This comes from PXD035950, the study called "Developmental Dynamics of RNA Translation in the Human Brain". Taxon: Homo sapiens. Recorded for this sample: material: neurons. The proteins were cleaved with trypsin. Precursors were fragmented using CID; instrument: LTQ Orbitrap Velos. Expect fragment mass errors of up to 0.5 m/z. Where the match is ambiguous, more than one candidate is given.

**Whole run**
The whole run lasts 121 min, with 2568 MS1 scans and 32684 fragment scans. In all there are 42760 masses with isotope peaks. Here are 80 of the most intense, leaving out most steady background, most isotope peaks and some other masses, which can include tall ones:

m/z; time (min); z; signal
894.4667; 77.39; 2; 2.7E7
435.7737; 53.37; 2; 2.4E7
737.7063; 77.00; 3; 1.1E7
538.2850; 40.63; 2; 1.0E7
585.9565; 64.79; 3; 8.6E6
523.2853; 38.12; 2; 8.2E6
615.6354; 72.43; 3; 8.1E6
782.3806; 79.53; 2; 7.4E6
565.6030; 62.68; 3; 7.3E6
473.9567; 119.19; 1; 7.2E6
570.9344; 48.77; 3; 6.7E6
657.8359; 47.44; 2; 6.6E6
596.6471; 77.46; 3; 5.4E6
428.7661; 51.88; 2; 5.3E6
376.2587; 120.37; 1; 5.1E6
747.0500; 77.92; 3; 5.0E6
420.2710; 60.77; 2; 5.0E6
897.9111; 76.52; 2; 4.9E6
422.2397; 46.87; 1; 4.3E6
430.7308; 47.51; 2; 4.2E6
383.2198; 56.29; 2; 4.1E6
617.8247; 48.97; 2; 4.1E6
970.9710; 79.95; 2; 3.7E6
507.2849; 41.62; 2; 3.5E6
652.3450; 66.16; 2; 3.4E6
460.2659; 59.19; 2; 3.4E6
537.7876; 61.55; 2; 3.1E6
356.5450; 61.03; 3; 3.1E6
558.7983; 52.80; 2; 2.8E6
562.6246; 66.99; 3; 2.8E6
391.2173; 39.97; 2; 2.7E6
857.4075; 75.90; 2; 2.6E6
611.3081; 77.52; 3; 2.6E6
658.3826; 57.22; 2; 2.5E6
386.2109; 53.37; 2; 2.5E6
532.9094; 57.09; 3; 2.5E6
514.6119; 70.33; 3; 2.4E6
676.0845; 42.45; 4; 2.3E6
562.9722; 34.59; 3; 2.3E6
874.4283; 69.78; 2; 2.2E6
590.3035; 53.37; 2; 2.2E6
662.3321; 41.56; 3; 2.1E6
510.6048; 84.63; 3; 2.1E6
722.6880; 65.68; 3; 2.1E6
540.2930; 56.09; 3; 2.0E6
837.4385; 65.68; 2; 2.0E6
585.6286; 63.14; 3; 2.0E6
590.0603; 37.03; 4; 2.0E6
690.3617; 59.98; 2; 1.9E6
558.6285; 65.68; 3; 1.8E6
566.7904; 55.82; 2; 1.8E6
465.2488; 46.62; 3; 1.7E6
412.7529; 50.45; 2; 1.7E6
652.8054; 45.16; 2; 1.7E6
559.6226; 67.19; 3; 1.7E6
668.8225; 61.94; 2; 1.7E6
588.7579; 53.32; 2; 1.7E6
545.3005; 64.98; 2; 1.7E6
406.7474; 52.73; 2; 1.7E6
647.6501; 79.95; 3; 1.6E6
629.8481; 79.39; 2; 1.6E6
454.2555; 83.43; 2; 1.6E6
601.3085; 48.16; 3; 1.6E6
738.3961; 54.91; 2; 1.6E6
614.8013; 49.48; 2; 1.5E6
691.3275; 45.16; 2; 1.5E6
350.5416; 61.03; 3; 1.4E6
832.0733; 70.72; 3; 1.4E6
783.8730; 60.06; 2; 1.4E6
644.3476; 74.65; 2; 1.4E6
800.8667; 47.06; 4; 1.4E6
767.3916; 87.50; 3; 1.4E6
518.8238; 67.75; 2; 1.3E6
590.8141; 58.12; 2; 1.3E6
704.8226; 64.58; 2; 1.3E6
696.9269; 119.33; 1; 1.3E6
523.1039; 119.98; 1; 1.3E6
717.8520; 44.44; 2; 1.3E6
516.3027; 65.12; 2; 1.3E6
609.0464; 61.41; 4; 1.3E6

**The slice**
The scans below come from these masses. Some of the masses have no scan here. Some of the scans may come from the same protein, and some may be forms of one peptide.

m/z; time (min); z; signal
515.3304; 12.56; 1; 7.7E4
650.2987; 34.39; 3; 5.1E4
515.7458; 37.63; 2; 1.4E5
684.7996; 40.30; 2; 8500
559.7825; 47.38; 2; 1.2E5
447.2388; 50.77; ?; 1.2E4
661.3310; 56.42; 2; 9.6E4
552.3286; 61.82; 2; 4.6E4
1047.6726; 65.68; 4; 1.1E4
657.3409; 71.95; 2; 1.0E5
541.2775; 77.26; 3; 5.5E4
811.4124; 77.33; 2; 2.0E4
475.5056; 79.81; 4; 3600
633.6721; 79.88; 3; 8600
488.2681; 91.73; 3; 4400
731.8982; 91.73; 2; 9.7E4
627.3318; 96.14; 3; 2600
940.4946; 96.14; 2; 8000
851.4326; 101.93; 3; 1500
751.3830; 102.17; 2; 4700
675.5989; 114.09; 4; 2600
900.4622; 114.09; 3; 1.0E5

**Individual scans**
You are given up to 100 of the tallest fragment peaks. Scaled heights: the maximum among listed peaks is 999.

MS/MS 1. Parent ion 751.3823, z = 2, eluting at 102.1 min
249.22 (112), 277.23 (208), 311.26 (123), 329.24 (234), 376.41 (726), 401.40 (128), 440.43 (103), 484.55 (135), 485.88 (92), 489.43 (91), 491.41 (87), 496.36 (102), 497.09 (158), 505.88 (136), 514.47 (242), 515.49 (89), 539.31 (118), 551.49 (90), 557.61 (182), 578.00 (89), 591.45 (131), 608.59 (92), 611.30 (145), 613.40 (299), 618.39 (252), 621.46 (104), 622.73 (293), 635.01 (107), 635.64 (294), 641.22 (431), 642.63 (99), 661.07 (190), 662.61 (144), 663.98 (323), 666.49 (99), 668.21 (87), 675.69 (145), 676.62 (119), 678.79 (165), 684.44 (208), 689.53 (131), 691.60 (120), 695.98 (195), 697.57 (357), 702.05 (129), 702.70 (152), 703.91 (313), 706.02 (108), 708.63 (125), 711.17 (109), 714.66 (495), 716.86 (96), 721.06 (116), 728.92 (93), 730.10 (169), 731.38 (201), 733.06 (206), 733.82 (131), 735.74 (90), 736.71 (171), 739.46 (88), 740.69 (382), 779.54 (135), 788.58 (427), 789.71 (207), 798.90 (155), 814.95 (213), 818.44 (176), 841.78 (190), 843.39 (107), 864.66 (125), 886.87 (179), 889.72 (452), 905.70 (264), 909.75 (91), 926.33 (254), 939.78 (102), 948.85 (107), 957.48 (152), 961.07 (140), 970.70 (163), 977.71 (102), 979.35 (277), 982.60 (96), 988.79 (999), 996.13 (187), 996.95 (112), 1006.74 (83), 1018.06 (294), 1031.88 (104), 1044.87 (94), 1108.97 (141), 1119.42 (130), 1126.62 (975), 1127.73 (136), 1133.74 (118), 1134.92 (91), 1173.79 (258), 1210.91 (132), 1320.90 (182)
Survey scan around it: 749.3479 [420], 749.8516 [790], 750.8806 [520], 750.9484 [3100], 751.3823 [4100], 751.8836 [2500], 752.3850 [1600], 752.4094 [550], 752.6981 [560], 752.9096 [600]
Fragment matches:
y(2) +FY: 329.24
y(4) +GQ: 514.47
y(5) +V: 613.40
y(6) +T: 714.66
y(10): 1126.62
b(2) +YL: 277.23
b(3) +V: 376.41
b(7): 788.58
b(8) +T: 889.72
b(9) +V: 988.79
b(11) +GQ: 1173.79
b(12) +F: 1320.90
y(2)-H2O: 311.26
y(4)-H2O: 496.36
b(9)-H2O: 970.70
a(2): 249.22
y(4) iso1: 515.49
b(7) iso1: 789.71
y(10) iso1: 1127.73
Suggested sequence: YLVPSDLTVGQFY (prob. 0.99)
Protein: Gamma-aminobutyric acid receptor-associated protein (GABARAP, O95166) (or a close relative)

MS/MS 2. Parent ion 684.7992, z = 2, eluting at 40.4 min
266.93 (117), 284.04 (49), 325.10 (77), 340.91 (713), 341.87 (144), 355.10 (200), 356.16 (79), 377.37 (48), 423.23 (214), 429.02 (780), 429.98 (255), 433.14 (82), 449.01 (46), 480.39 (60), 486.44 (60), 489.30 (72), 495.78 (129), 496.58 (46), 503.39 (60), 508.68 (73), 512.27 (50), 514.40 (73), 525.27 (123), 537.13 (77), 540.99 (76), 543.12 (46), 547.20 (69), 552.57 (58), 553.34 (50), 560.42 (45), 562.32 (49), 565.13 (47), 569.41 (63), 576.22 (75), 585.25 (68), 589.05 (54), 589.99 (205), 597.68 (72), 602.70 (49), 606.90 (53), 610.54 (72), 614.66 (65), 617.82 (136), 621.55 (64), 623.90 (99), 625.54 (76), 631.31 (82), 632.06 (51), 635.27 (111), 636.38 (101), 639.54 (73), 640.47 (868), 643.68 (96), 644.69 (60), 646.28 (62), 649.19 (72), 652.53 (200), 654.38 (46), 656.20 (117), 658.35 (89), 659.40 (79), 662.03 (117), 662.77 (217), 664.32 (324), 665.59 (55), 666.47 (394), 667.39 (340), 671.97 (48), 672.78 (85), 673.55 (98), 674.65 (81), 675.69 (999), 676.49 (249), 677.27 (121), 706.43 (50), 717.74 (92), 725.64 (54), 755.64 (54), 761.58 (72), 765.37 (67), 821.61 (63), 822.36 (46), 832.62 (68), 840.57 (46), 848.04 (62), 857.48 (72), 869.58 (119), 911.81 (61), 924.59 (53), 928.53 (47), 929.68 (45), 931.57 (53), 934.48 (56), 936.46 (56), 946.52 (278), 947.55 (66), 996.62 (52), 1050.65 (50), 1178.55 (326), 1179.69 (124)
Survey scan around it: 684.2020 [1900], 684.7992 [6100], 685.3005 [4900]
Fragment matches:
y(4): 433.14
y(9): 946.52
b(4): 423.23
b(7) +PGE: 706.43
b(9) +DD: 936.46
b(10)++ +L: 525.27
b(11) +E: 1178.55
b(11)++: 589.99
b(12)++ +T: 640.47
y(9)-H2O: 928.53
p-H2O++: 675.69
y(9) iso1: 947.55
b(11) iso1: 1179.69
Suggested sequence: GHVEPGEDDLETA (prob. 0.99)
Protein: Bis(5'-nucleosyl)-tetraphosphatase [asymmetrical] (NUDT2, P50583)

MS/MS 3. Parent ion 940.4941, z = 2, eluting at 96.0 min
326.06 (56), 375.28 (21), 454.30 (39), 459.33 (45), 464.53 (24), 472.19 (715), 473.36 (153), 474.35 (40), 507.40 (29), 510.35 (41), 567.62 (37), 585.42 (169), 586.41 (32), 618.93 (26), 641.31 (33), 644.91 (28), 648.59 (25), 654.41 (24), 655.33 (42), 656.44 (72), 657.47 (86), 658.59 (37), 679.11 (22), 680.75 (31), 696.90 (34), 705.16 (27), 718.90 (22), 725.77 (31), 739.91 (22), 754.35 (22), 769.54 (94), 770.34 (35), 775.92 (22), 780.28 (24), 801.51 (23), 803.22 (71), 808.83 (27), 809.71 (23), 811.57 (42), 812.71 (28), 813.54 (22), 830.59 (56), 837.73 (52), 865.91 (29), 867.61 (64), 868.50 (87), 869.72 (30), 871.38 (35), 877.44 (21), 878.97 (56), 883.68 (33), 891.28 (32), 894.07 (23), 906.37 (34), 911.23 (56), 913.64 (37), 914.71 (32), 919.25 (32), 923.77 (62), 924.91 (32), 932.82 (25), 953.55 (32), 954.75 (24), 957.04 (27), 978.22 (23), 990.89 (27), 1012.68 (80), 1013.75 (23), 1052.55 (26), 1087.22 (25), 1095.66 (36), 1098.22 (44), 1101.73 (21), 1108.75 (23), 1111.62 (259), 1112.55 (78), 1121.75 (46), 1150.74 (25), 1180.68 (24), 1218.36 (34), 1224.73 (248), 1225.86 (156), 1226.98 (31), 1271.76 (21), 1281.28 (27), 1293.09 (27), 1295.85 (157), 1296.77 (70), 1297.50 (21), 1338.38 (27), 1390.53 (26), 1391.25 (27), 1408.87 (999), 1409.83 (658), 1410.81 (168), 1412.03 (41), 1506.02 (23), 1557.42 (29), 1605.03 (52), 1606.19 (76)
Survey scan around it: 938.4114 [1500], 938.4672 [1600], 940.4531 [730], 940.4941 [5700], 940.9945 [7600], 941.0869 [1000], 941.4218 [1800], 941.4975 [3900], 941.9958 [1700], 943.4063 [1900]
Fragment matches:
y(3) +VEQ: 375.28
y(4) +P: 472.19
y(5) +L: 585.42
y(6) +A: 656.44
y(7) +I: 769.54
y(8) +V: 868.50
b(9): 1012.68
b(10) +V: 1111.62
b(11) +I: 1224.73
b(12) +A: 1295.85
b(13) +L: 1408.87
b(14) +P: 1506.02
b(15) +V: 1605.03
y(4)-H2O: 454.30
y(11)-NH3: 1150.74
y(4) iso1: 473.36
y(5) iso1: 586.41
y(7) iso1: 770.34
b(9) iso1: 1013.75
b(10) iso1: 1112.55
b(11) iso1: 1225.86
b(13) iso1: 1409.83
Suggested sequence: SVHPYEVAEVIALPVEQ (prob. 0.99)
Protein: Protein CutA (CUTA, O60888)

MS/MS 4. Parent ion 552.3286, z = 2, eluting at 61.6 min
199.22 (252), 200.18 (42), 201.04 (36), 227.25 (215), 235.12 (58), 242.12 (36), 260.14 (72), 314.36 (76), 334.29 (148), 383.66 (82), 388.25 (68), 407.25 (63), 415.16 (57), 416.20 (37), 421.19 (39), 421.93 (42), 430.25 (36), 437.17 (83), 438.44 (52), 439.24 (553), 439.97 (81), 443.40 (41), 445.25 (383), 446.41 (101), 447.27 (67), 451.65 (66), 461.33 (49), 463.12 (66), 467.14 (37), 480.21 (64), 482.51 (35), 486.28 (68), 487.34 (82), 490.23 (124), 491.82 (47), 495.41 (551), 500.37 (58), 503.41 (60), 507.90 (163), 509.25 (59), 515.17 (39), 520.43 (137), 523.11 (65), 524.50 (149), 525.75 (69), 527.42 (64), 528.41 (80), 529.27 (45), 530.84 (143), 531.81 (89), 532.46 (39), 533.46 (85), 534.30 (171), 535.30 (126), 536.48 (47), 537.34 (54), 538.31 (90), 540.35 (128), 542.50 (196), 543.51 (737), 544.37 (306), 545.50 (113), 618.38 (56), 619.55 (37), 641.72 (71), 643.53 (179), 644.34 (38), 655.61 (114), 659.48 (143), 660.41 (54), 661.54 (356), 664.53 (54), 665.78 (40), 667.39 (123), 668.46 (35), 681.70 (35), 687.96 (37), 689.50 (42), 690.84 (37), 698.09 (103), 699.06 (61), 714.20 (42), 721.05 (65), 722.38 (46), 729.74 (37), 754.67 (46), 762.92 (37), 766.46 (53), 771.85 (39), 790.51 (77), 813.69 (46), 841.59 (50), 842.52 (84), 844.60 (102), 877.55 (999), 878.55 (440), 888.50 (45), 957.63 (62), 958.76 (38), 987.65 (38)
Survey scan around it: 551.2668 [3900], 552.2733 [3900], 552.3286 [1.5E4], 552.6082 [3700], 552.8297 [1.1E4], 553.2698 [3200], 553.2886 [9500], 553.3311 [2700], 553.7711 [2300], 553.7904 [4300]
Fragment matches:
y(3) +QLK: 388.25
y(4) +G: 445.25
y(5) +V: 544.37
y(6) +V: 643.53
y(7) +M[Oxidation]: 790.51
y(8) +S: 877.55
y(8)++: 439.24
b(2) +II: 227.25
b(3) +S: 314.36
b(4) +M[Oxidation]: 461.33
b(6) +VV: 659.48
b(8) +GQ: 844.60
b(9) +L: 957.63
y(5)-NH3: 527.42
a(2): 199.22
p-H2O++: 543.51
y(4) iso1: 446.41
y(5) iso1: 545.50
y(6) iso1: 644.34
b(6) iso1: 660.41
y(8) iso1: 878.55
b(9) iso1: 958.76
Suggested sequence: IISM[Oxidation]VVGQLK (prob. 0.99)
Protein: Nuclear transport factor 2 (NUTF2, P61970)

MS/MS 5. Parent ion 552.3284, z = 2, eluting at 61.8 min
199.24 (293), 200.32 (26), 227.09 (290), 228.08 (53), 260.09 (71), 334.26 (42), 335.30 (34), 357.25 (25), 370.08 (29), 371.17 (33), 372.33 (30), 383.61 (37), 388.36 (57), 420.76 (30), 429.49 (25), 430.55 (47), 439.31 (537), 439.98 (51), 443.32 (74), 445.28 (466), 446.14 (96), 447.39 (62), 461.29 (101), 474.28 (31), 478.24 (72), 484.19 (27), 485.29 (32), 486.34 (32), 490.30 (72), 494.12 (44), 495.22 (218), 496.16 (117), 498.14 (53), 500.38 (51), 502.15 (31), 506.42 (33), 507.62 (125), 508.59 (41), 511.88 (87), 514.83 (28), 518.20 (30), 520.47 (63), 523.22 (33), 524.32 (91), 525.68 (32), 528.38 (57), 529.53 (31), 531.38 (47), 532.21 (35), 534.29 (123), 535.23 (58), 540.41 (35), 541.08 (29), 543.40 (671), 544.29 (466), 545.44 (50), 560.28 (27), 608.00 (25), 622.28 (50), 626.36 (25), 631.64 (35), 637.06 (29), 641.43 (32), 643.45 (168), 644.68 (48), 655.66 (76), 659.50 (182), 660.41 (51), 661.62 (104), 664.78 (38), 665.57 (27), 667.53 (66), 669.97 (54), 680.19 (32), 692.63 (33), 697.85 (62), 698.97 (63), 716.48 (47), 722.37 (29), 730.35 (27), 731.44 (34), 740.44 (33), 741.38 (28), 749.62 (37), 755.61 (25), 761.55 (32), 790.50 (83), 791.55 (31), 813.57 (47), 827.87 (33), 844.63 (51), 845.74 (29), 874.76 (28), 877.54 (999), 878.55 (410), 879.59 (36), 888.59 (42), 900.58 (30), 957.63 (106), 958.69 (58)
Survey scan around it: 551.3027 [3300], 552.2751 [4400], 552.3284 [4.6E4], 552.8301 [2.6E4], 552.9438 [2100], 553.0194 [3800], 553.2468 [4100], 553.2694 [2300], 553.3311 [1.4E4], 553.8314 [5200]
The same precursor as scan 4 and at about the same time. Shared peaks include scan 4's b(6), b(9), y(3), y(4), y(6), y(7), y(8) and y(8)++.
Fragment matches:
y(3) +QLK: 388.36
y(4) +G: 445.28
y(6) +VV: 643.45
y(7) +M[Oxidation]: 790.50
y(8) +S: 877.54
y(8)++: 439.31
b(2) +II: 227.09
b(4) +SM[Oxidation]: 461.29
b(5) +V: 560.28
b(6) +V: 659.50
b(7) +G: 716.48
b(9) +QL: 957.63
b(4)-H2O: 443.32
b(6)-H2O: 641.43
a(2): 199.24
p-H2O++: 543.40
y(4) iso1: 446.14
b(6) iso1: 660.41
y(7) iso1: 791.55
y(8) iso1: 878.55
b(9) iso1: 958.69
Suggested sequence: IISM[Oxidation]VVGQLK (prob. 0.99)
Protein: Nuclear transport factor 2 (NUTF2, P61970)

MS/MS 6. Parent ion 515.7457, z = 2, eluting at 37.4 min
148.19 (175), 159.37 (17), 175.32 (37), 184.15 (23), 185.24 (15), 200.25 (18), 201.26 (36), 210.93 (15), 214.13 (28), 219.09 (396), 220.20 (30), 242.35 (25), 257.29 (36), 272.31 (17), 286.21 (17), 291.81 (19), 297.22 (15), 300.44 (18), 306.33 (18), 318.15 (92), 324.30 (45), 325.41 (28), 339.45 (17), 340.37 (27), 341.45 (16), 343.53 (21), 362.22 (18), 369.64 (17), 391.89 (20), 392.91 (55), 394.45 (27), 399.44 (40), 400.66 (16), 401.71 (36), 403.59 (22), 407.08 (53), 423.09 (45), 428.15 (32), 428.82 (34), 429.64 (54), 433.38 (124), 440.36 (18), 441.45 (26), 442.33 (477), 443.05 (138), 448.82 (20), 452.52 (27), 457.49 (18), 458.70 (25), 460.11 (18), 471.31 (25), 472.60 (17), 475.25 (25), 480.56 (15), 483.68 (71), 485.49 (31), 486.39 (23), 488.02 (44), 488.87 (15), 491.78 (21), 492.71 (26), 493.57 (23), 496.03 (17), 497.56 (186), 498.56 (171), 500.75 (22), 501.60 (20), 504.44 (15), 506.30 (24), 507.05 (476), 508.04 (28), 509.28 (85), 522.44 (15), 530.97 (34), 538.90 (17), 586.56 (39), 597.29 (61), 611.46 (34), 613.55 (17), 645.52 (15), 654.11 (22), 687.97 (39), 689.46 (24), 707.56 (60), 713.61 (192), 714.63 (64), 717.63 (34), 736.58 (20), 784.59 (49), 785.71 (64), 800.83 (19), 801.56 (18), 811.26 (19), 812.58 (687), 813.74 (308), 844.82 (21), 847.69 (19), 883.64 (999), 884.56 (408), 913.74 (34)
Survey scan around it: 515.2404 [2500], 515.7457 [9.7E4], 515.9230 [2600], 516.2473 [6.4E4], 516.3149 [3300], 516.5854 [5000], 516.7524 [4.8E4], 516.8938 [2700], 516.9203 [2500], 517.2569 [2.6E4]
Fragment matches:
y(1) +E: 148.19
y(2) +A: 219.09
y(3) +V: 318.15
y(6) +PYE: 707.56
b(3) +SVH: 324.30
b(6) +PYE: 713.61
b(7) +V: 812.58
b(8) +A: 883.64
b(8)++: 442.33
y(2)-H2O: 201.26
y(6)-H2O: 689.46
b(8)-H2O++: 433.38
p-H2O++: 507.05
b(6) iso1: 714.63
b(7) iso1: 813.74
b(8) iso1: 884.56
Suggested sequence: SVHPYEVAE (prob. 0.98)
Protein: Protein CutA (CUTA, O60888)

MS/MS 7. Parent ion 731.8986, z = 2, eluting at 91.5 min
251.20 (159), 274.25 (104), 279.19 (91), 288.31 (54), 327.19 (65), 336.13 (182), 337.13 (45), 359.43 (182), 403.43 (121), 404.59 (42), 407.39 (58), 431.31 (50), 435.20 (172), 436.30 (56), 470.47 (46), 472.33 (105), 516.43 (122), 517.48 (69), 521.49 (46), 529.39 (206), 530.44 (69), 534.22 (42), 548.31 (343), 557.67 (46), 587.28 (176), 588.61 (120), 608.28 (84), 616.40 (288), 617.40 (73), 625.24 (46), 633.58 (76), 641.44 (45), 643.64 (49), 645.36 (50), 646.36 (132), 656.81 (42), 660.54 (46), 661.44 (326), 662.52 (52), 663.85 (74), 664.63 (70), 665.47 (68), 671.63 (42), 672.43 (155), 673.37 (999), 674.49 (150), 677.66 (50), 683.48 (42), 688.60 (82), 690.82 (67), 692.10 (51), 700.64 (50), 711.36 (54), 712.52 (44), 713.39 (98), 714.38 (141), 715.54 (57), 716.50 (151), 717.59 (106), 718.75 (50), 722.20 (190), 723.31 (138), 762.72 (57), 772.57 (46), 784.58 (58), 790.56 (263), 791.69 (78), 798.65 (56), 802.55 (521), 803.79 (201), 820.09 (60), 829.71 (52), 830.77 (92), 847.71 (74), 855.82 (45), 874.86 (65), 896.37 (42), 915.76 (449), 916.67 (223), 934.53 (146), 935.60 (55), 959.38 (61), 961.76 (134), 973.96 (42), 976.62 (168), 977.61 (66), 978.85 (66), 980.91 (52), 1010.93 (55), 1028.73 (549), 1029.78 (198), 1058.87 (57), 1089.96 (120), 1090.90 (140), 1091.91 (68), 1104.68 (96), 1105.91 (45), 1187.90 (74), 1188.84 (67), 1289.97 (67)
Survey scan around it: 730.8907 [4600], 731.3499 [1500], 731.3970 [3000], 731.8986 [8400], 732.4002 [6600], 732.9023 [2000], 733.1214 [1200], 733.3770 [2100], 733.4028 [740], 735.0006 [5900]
Fragment matches:
y(2) +LR: 288.31
y(3) +A: 359.43
y(4) +L: 472.33
y(5) +G: 529.39
y(6) +S: 616.40
y(7) +G: 673.37
y(8) +E: 802.55
y(9) +L: 915.76
y(10) +L: 1028.73
b(2) +DY: 279.19
b(3) +G: 336.13
b(4) +V: 435.20
b(5) +L: 548.31
b(6) +L: 661.44
b(7) +E: 790.56
b(9) +GS: 934.53
b(11) +GL: 1104.68
y(8)-H2O: 784.58
b(7)-H2O: 772.57
a(2): 251.20
a(4): 407.39
a(6): 633.58
b(4) iso1: 436.30
y(6) iso1: 617.40
b(6) iso1: 662.52
y(7) iso1: 674.49
b(7) iso1: 791.69
y(9) iso1: 916.67
b(9) iso1: 935.60
y(10) iso1: 1029.78
Suggested sequence: DYGVLLEGSGLALR (prob. 0.99)
Protein: Thioredoxin-dependent peroxide reductase, mitochondrial (PRDX3, P30048)

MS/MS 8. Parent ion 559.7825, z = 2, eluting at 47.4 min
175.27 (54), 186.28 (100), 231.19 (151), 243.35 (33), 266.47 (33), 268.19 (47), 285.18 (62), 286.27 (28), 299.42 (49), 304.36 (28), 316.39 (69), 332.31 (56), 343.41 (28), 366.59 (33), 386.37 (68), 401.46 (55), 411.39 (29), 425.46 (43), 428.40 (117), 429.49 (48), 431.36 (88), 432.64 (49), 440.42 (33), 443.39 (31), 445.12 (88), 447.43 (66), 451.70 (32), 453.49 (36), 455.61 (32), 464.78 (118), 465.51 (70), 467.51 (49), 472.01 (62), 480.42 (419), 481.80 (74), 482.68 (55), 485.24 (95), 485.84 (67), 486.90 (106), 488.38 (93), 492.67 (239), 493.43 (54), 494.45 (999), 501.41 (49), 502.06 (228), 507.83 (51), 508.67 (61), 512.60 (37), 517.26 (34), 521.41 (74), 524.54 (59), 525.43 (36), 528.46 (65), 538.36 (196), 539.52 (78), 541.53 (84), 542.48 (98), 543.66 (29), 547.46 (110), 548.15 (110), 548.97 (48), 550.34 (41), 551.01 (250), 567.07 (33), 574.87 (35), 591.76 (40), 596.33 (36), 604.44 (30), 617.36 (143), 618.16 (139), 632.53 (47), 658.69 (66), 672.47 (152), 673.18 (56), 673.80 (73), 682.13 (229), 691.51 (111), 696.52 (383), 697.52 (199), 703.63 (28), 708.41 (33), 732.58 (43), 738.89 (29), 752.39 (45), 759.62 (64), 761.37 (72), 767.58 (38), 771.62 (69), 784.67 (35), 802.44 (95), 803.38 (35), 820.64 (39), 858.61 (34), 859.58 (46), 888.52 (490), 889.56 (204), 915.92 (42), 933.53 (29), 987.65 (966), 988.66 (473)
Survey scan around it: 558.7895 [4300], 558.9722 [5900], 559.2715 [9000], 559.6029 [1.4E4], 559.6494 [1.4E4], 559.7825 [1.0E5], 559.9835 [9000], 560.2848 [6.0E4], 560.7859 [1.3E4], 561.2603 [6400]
Fragment matches:
y(2) +VL: 231.19
y(4) +SE: 447.43
y(6) +ED: 691.51
y(8) +IE: 933.53
b(2) +GK: 186.28
b(3) +I: 299.42
b(4) +E: 428.40
b(6) +ED: 672.47
b(8) +SE: 888.52
b(9) +V: 987.65
b(9)++: 494.45
y(7)-H2O: 802.44
b(4)-NH3: 411.39
p-H2O++: 551.01
y(7)-H2O iso1: 803.38
b(8) iso1: 889.56
b(9) iso1: 988.66
Suggested sequence: GKIEEDSEVL (prob. 0.99)
Protein: Protein CutA (CUTA, O60888)

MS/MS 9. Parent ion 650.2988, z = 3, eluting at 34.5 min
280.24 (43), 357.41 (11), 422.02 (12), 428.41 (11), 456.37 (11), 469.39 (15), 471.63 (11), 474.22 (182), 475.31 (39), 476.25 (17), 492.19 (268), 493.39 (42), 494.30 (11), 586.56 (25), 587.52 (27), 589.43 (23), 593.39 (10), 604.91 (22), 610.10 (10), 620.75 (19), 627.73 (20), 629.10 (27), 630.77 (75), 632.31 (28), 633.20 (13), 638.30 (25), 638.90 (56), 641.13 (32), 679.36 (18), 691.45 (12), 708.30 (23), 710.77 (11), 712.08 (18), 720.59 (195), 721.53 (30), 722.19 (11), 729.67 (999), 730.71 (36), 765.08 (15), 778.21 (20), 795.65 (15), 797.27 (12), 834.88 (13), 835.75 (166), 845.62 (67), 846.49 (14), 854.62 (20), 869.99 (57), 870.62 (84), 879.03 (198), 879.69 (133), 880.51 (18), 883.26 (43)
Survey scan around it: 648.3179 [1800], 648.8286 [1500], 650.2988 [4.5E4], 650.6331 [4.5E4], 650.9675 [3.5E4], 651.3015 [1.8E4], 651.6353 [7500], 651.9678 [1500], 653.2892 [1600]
Fragment matches:
y(2) +SC[Propionamide]: 280.24
y(4) +PD: 492.19
y(15)++: 854.62
b(13)++: 729.67
b(15)++ +PD: 835.75
b(16)++ +S: 879.03
y(4)-H2O: 474.22
b(13)-H2O++: 720.59
b(16)-H2O++: 869.99
y(4)-H2O iso1: 475.31
y(4) iso1: 493.39
Suggested sequence: IQHSITAQDHQPTPDSC[Propionamide] (prob. 0.99)
Protein: Nuclear transport factor 2 (NUTF2, P61970)

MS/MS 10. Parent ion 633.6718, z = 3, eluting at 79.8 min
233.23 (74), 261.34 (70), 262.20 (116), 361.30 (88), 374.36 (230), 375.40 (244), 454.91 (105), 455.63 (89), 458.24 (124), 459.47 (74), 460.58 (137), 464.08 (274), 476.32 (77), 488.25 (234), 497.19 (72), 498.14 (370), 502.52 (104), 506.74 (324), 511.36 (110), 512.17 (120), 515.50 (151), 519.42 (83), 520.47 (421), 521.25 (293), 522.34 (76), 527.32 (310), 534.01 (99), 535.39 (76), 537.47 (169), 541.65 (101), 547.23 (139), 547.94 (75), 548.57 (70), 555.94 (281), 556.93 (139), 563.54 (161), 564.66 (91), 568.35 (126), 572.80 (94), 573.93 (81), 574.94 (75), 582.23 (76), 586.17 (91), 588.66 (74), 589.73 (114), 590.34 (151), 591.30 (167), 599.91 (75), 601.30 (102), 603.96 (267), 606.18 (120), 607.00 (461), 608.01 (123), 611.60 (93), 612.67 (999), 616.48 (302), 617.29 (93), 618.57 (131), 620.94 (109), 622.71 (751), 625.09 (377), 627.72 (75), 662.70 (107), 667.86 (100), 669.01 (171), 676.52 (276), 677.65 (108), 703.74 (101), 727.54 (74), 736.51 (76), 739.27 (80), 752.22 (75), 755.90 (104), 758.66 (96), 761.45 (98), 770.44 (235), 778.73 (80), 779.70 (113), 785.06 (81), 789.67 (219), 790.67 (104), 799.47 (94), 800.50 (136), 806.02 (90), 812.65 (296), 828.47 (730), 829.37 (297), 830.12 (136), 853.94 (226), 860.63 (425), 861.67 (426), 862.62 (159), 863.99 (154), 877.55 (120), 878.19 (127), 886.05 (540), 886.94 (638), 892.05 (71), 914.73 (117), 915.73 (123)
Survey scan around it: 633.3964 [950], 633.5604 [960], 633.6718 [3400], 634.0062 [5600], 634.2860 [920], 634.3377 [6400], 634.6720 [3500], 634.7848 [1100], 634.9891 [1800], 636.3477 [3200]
Fragment matches:
y(3) +LTK: 361.30
y(4) +D: 476.32
y(5) +S: 563.54
y(6) +L: 676.52
y(7) +L: 789.67
y(8) +A: 860.63
y(16)++: 828.47
y(17)++ +N[Deamidated]: 886.05
b(9)++: 464.08
b(10)++ +I: 520.47
b(11)++ +A: 555.94
b(12)++ +L: 612.67
b(13)++ +L: 669.01
y(10)-H2O++: 535.39
b(6)-NH3 or b(10)-H2O++: 511.36
y(6) iso1: 677.65
y(7) iso1: 790.67
Suggested sequence: KN[Deamidated]GGLGHM[Oxidation]NIALLSDLTK (prob. 0.85); KNGGLGHM[Oxidation]N[Deamidated]IALLSDLTK (prob. 0.10)
Same sequence; the site is what is uncertain.
Protein: Thioredoxin-dependent peroxide reductase, mitochondrial (PRDX3, P30048)

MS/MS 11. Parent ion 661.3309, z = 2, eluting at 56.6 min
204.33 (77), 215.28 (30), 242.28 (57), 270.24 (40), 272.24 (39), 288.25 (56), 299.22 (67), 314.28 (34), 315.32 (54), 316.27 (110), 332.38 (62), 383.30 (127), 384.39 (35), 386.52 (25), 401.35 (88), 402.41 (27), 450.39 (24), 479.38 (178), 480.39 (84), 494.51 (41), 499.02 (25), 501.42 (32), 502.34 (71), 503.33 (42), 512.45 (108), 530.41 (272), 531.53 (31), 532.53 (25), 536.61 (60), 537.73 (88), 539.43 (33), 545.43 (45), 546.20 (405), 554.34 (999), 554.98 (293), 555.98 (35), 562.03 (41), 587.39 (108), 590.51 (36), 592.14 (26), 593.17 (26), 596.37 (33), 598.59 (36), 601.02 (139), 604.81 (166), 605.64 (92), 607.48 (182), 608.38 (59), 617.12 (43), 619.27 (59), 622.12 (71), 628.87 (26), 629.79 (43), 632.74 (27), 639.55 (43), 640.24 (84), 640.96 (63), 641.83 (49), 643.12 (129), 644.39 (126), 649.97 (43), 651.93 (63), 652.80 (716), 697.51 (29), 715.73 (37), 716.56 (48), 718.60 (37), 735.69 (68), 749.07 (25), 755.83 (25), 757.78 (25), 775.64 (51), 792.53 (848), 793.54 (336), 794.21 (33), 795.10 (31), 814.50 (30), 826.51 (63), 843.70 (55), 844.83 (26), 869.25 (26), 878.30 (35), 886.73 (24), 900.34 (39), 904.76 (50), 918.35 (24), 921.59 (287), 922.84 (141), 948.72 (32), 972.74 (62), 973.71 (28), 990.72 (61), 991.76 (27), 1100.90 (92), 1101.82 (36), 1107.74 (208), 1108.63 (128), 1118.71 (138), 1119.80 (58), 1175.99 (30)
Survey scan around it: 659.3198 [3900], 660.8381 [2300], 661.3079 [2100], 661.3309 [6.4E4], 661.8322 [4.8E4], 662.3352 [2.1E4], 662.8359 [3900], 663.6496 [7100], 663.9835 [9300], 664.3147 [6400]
Fragment matches:
y(2) +GK: 204.33
y(3) +Q: 332.38
y(4) +F: 479.38
y(5) +Q: 607.48
y(7) +GQ: 792.53
y(8) +E: 921.59
y(9) +W: 1107.74
y(9)++: 554.34
y(10)++ +T: 604.81
b(2) +LT: 215.28
b(3) +W: 401.35
b(4) +E: 530.41
b(5) +G: 587.39
b(8) +QQF: 990.72
b(9) +Q: 1118.71
y(3)-H2O: 314.28
y(3)-NH3: 315.32
b(3)-H2O: 383.30
b(4)-H2O: 512.45
b(6)-H2O: 697.51
b(7)-NH3: 826.51
a(4): 502.34
p-H2O++: 652.80
b(3)-H2O iso1: 384.39
b(3) iso1: 402.41
b(4) iso1: 531.53
y(5) iso1: 608.38
y(7) iso1: 793.54
b(8) iso1: 991.76
y(9) iso1: 1108.63
b(9) iso1: 1119.80
Suggested sequence: LTWEGQQFQGK (prob. 0.99)
Protein: Nuclear transport factor 2 (NUTF2, P61970)

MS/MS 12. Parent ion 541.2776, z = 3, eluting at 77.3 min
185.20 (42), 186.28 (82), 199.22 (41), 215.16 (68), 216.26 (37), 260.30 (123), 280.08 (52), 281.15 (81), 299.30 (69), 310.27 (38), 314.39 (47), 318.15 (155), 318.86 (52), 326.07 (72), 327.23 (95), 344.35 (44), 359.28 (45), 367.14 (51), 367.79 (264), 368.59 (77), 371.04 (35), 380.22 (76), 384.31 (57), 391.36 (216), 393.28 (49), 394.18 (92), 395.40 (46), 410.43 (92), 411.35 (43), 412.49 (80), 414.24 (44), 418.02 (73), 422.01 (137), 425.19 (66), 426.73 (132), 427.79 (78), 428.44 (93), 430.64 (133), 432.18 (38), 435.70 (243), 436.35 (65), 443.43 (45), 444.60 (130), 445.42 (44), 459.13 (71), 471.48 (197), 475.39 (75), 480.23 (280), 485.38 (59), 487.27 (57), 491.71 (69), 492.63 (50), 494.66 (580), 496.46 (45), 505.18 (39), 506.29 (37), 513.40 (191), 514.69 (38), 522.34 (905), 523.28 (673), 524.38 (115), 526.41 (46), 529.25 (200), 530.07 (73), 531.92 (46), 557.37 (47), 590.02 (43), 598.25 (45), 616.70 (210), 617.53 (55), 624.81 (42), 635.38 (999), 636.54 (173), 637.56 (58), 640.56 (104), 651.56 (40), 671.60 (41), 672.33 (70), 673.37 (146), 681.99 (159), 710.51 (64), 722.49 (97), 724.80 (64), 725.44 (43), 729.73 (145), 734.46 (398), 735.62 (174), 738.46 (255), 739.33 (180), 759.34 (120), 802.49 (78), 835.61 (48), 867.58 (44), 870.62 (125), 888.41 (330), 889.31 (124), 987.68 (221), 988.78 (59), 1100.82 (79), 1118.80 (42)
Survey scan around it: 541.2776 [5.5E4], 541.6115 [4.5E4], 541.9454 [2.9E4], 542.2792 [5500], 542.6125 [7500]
Relative to scan 8, the neutral mass is about 503.26 Da heavier. The peaks in common include that scan's b(2), b(3), b(4), b(6), b(8) and b(9)++. Moved by the same mass: that scan's y(2) to 734.46 (y(6) here).
Fragment matches:
y(2) +IK: 260.30
y(3) +M: 391.36
y(4) +M: 522.34
y(5) +L: 635.38
y(6) +V: 734.46
y(6)++: 367.79
b(2) +GK: 186.28
b(3) +I: 299.30
b(4) +E: 428.44
b(5) +E: 557.37
b(6) +D: 672.33
b(7) +S: 759.34
b(7)++: 380.22
b(8) +E: 888.41
b(8)++: 444.60
b(9)++ +V: 494.66
b(11)++ +LM: 616.70
b(12)++ +M: 681.99
b(13)++ +I: 738.46
b(3)-H2O: 281.15
b(8)-H2O++: 435.70
y(5) iso1: 636.54
y(6) iso1: 735.62
b(8) iso1: 889.31
Suggested sequence: GKIEEDSEVLMMIK (prob. 0.99)
Protein: Protein CutA (CUTA, O60888)

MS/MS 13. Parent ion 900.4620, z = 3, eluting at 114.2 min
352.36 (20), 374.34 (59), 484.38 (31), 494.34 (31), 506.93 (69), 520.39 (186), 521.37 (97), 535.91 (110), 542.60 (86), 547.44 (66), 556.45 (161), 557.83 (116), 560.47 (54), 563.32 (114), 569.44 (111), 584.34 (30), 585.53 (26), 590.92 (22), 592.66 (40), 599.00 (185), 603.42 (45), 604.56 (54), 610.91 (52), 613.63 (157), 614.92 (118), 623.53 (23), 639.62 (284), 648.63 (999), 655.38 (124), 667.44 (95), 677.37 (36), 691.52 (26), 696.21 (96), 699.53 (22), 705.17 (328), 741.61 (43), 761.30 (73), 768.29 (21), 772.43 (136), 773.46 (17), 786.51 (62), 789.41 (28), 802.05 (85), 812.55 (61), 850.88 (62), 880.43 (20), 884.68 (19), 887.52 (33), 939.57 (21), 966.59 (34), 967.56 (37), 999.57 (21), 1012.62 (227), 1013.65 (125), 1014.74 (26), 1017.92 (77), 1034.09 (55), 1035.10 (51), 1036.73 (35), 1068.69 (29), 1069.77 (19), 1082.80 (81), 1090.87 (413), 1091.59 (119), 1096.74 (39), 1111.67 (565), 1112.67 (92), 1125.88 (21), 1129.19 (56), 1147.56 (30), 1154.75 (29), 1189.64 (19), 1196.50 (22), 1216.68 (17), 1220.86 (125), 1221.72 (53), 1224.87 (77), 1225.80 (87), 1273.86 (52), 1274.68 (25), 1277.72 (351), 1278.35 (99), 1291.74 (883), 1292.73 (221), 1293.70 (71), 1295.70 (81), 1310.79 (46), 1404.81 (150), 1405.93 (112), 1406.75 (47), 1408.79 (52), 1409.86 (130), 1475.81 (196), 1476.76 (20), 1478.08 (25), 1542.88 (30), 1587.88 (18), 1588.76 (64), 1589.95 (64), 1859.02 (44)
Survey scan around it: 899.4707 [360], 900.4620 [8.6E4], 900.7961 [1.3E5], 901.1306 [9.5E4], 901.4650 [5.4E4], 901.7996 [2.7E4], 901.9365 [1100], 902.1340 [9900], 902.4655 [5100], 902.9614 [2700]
Compared with scan 3, this peptide measures about 819.39 Da heavier. The peaks in common include scan 3's b(9), b(10), b(12) and b(13). Shifted by that mass: scan 3's y(4) to 1291.74 (y(11) here), y(5) to 1404.81 (y(12) here), y(6) to 1475.81 (y(13) here).
Fragment matches:
y(4): 520.39
y(5) +F: 667.44
y(8) +QGN: 966.59
y(11) +PVE: 1291.74
y(12) +L: 1404.81
y(13) +A: 1475.81
b(5): 584.34
b(7) +EV: 812.55
b(9) +AE: 1012.62
b(9)++: 506.93
b(10) +V: 1111.67
b(12) +IA: 1295.70
b(12)++: 648.63
b(13) +L: 1408.79
b(13)++: 705.17
b(20)++: 1090.87
b(22)++ +PY: 1220.86
b(12)-H2O++: 639.62
b(13)-H2O++: 696.21
b(10)++ or a(5): 556.45
b(9) iso1: 1013.65
b(10) iso1: 1112.67
y(11) iso1: 1292.73
y(12) iso1: 1405.93
y(13) iso1: 1476.76
Suggested sequence: SVHPYEVAEVIALPVEQGNFPYLQ (prob. 0.90)
Protein: Protein CutA (CUTA, O60888)

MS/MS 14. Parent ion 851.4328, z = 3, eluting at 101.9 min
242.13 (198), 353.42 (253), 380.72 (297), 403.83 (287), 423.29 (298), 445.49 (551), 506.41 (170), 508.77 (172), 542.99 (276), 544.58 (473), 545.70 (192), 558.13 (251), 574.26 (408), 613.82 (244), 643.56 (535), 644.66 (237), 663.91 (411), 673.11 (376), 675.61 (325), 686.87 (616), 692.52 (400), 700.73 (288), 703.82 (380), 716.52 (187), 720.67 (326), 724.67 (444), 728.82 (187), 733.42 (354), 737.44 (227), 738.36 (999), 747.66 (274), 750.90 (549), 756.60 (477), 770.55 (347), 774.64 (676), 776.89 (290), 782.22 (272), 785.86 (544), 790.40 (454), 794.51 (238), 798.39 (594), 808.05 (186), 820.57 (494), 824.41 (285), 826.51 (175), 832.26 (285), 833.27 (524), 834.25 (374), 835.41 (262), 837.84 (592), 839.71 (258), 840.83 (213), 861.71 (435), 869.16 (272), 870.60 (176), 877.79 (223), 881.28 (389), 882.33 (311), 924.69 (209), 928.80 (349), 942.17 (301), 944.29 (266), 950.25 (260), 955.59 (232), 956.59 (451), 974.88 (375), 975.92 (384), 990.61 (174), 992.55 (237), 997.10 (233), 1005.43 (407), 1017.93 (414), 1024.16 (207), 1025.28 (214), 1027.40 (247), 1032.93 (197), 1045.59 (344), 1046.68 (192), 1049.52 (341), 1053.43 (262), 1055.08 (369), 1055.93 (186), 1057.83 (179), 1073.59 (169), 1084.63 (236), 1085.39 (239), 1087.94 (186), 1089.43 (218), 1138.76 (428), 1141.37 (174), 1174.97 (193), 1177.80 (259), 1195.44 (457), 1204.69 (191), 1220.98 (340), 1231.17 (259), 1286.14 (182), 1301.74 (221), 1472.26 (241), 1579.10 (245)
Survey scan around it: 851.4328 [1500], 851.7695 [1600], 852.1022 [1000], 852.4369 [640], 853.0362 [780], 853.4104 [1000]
Compared with scan 4, this peptide measures about 1448.63 Da heavier. The peaks in common include scan 4's y(4), y(5) and y(6).
Fragment matches:
y(4): 445.49
y(5) +V: 544.58
y(6) +V: 643.56
y(7) +M: 774.64
y(8) +S: 861.71
y(9) +I: 974.88
y(10) +I: 1087.94
y(17)++: 944.29
b(7): 794.51
b(9) +PT: 992.55
b(11) +PD: 1204.69
b(13)++ +SC[Propionamide]: 733.42
b(17)++: 955.59
b(18)++ +V: 1005.43
b(16)-H2O++: 881.28
y(7)-H2O or y(20)+++: 756.60
y(5) iso1: 545.70
y(6) iso1: 644.66
Suggested sequence: ITAQDHQPTPDSC[Propionamide]IISMVVGQLK (prob. 0.99)
Protein: Nuclear transport factor 2 (NUTF2, P61970)

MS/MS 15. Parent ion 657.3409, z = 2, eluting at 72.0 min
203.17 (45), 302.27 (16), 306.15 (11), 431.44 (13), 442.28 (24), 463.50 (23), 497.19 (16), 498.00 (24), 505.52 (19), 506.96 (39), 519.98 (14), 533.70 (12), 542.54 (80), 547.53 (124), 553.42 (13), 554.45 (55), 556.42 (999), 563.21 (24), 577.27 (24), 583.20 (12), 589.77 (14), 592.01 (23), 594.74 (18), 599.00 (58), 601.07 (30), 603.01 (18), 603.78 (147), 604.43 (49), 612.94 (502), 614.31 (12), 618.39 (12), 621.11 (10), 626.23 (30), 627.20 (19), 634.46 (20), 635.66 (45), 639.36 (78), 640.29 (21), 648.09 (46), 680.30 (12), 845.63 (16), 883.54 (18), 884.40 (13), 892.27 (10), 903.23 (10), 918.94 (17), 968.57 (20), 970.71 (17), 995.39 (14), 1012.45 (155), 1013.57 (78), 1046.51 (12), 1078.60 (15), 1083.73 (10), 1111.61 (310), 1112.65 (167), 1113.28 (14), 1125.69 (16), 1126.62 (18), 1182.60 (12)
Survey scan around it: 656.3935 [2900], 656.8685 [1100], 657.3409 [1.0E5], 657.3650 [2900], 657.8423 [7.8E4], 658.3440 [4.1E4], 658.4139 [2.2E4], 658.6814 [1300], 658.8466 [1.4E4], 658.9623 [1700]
Relative to scan 3, this peptide measures about 566.31 Da lighter. Shared peaks include that scan's b(9) and b(10). Shifted by that mass: scan 3's y(7) to 203.17 (y(2) here).
Fragment matches:
y(2) +IA: 203.17
b(8)++: 442.28
b(9) +E: 1012.45
b(9)++: 506.96
b(10) +V: 1111.61
b(11)++ +I: 612.94
b(10)-H2O++: 547.53
b(11)-H2O++: 603.78
b(10)++ or a(5): 556.42
b(9) iso1: 1013.57
b(10) iso1: 1112.65
Suggested sequence: SVHPYEVAEVIA (prob. 0.99)
Protein: Protein CutA (CUTA, O60888)

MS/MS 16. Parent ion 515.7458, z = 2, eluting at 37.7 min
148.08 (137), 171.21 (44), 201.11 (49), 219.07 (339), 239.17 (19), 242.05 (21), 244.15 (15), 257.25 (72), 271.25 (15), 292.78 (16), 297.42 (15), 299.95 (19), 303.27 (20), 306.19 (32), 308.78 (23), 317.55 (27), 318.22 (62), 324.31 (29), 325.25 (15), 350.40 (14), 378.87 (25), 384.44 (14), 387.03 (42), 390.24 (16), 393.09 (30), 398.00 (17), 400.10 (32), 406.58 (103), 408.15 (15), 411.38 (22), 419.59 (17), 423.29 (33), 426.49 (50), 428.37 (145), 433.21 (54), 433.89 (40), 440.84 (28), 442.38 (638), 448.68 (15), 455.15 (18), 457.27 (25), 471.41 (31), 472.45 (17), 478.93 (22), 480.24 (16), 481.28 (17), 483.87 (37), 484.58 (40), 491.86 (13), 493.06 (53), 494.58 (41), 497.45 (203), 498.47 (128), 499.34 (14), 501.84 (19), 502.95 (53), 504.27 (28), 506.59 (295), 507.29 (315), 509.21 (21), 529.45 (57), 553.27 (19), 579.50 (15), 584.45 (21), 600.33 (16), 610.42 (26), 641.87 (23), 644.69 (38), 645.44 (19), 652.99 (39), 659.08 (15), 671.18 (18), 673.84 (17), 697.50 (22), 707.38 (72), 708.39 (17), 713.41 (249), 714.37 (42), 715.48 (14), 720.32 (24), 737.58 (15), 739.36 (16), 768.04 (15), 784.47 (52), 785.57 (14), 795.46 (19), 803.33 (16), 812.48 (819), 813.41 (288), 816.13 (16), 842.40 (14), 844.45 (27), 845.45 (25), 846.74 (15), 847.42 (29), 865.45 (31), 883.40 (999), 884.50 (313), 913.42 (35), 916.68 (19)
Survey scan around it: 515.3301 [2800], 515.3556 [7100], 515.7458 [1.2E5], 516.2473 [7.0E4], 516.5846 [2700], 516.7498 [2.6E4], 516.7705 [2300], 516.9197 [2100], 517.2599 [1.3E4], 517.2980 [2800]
Same precursor as scan 6 and at about the same time. Recurring here: that scan's b(6), b(7), b(8), b(8)++, y(1), y(2), y(3) and y(6).
Fragment matches:
y(1) +E: 148.08
y(2) +A: 219.07
y(3) +V: 318.22
y(5) +YE: 610.42
y(6) +P: 707.38
y(7) +H: 844.45
b(3) +SVH: 324.31
b(5) +PY: 584.45
b(6) +E: 713.41
b(7) +V: 812.48
b(8) +A: 883.40
b(8)++: 442.38
y(2)-H2O: 201.11
b(3)-H2O: 306.19
b(8)-H2O: 865.45
a(7): 784.47
p-H2O++: 506.59
y(6) iso1: 708.39
b(6) iso1: 714.37
b(7) iso1: 813.41
b(8) iso1: 884.50
Suggested sequence: SVHPYEVAE (prob. 0.99)
Protein: Protein CutA (CUTA, O60888)

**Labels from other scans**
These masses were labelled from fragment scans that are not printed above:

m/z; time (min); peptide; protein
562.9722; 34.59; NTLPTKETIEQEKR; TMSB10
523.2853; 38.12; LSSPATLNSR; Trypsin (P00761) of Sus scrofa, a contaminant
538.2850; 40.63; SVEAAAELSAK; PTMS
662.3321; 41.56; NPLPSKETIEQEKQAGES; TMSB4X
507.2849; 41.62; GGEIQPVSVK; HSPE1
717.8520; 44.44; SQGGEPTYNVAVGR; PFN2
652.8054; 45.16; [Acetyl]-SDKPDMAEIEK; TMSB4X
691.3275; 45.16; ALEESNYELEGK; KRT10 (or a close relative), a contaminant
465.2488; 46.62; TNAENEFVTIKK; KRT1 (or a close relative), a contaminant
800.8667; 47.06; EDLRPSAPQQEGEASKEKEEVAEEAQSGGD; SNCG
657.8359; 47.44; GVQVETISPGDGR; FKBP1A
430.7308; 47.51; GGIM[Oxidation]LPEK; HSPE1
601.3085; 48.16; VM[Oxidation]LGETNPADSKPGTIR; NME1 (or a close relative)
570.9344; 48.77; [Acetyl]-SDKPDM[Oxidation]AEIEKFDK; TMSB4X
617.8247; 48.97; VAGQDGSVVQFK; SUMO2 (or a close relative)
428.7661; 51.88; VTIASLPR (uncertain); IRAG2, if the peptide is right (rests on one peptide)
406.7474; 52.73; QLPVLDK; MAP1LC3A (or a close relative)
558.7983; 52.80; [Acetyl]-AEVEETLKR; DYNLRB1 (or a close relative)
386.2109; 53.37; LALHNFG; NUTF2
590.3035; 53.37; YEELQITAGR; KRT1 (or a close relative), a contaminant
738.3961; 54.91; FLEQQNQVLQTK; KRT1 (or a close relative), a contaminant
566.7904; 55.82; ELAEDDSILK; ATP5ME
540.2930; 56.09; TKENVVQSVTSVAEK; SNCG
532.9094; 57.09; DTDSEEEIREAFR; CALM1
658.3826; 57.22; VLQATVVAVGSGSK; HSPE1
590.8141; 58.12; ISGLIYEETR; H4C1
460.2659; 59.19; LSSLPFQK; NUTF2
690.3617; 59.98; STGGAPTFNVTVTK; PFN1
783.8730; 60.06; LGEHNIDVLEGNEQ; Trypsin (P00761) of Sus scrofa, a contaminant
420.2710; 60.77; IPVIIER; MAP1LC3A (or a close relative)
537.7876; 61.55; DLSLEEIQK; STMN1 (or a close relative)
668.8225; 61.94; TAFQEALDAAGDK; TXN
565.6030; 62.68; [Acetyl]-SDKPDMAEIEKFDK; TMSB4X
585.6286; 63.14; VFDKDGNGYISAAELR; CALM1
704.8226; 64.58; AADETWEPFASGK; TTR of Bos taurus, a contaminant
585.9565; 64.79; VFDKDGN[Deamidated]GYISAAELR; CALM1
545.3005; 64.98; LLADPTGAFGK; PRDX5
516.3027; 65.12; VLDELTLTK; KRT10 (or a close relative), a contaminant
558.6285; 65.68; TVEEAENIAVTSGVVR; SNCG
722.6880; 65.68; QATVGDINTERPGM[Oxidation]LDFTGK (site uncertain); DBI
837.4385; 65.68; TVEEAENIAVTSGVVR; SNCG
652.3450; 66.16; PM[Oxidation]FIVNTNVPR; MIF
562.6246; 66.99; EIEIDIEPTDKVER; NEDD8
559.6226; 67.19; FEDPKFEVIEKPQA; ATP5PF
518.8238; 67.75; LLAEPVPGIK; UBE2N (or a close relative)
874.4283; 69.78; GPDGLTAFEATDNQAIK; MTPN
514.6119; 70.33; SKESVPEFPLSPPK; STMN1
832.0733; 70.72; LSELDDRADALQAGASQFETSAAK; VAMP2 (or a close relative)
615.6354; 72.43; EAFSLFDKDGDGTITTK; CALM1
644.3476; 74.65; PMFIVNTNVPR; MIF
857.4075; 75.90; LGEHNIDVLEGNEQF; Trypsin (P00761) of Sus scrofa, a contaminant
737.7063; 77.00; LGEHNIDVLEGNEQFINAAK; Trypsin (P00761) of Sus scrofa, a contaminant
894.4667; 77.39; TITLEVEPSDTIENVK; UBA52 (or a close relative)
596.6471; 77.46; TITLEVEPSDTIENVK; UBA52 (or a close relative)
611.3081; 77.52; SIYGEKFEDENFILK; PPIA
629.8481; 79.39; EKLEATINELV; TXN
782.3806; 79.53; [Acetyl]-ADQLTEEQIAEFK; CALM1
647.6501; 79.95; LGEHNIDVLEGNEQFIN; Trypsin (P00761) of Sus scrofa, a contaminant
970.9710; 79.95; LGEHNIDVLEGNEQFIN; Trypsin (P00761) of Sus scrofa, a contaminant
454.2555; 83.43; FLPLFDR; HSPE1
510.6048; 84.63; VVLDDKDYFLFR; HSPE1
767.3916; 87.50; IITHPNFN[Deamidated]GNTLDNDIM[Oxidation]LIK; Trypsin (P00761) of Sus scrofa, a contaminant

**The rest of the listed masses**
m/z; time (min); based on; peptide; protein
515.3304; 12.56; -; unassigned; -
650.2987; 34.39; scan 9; IQHSITAQDHQPTPDSC[Propionamide]; NUTF2
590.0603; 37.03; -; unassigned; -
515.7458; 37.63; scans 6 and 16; SVHPYEVAE; CUTA
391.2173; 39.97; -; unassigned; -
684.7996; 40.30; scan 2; GHVEPGEDDLETA; NUDT2
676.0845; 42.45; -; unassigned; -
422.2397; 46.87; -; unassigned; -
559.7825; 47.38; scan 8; GKIEEDSEVL; CUTA
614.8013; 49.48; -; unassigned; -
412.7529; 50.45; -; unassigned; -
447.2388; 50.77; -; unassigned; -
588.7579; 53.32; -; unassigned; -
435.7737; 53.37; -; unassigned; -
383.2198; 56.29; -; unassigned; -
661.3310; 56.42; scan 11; LTWEGQQFQGK; NUTF2
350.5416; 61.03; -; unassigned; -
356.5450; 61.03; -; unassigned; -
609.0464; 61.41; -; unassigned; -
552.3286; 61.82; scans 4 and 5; IISM[Oxidation]VVGQLK; NUTF2
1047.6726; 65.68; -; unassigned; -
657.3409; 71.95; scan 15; SVHPYEVAEVIA; CUTA
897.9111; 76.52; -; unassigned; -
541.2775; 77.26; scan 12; GKIEEDSEVLMMIK; CUTA
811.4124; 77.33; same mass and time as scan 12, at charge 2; GKIEEDSEVLMMIK; CUTA
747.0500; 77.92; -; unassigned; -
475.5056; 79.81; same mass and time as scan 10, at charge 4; KN[Deamidated]GGLGHM[Oxidation]NIALLSDLTK (site uncertain); PRDX3
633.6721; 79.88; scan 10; KN[Deamidated]GGLGHM[Oxidation]NIALLSDLTK (site uncertain); PRDX3
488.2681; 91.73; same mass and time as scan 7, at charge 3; DYGVLLEGSGLALR; PRDX3
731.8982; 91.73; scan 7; DYGVLLEGSGLALR; PRDX3
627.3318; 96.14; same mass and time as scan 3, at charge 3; SVHPYEVAEVIALPVEQ; CUTA
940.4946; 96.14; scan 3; SVHPYEVAEVIALPVEQ; CUTA
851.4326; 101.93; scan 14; ITAQDHQPTPDSC[Propionamide]IISMVVGQLK; NUTF2
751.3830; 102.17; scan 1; YLVPSDLTVGQFY; GABARAP (or a close relative)
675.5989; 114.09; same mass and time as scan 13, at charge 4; SVHPYEVAEVIALPVEQGNFPYLQ; CUTA
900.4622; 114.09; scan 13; SVHPYEVAEVIALPVEQGNFPYLQ; CUTA
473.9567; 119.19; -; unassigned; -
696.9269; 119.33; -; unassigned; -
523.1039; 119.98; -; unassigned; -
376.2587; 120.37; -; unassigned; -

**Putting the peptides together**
- Scans 3, 6, 8, 12, 13, 15 and 16: 6 peptides of Protein CutA (CUTA, O60888). These scans cover residues 111-124 and 139-162 of its 179 residues.
- Scans 4, 5, 9, 11 and 14: 4 peptides of Nuclear transport factor 2 (NUTF2, P61970). These scans cover residues 39-49 and 64-90 of its 127 residues.
- Scans 7 and 10: 2 peptides of Thioredoxin-dependent peroxide reductase, mitochondrial (PRDX3, P30048). These scans cover residues 149-166 and 171-184 of its 256 residues.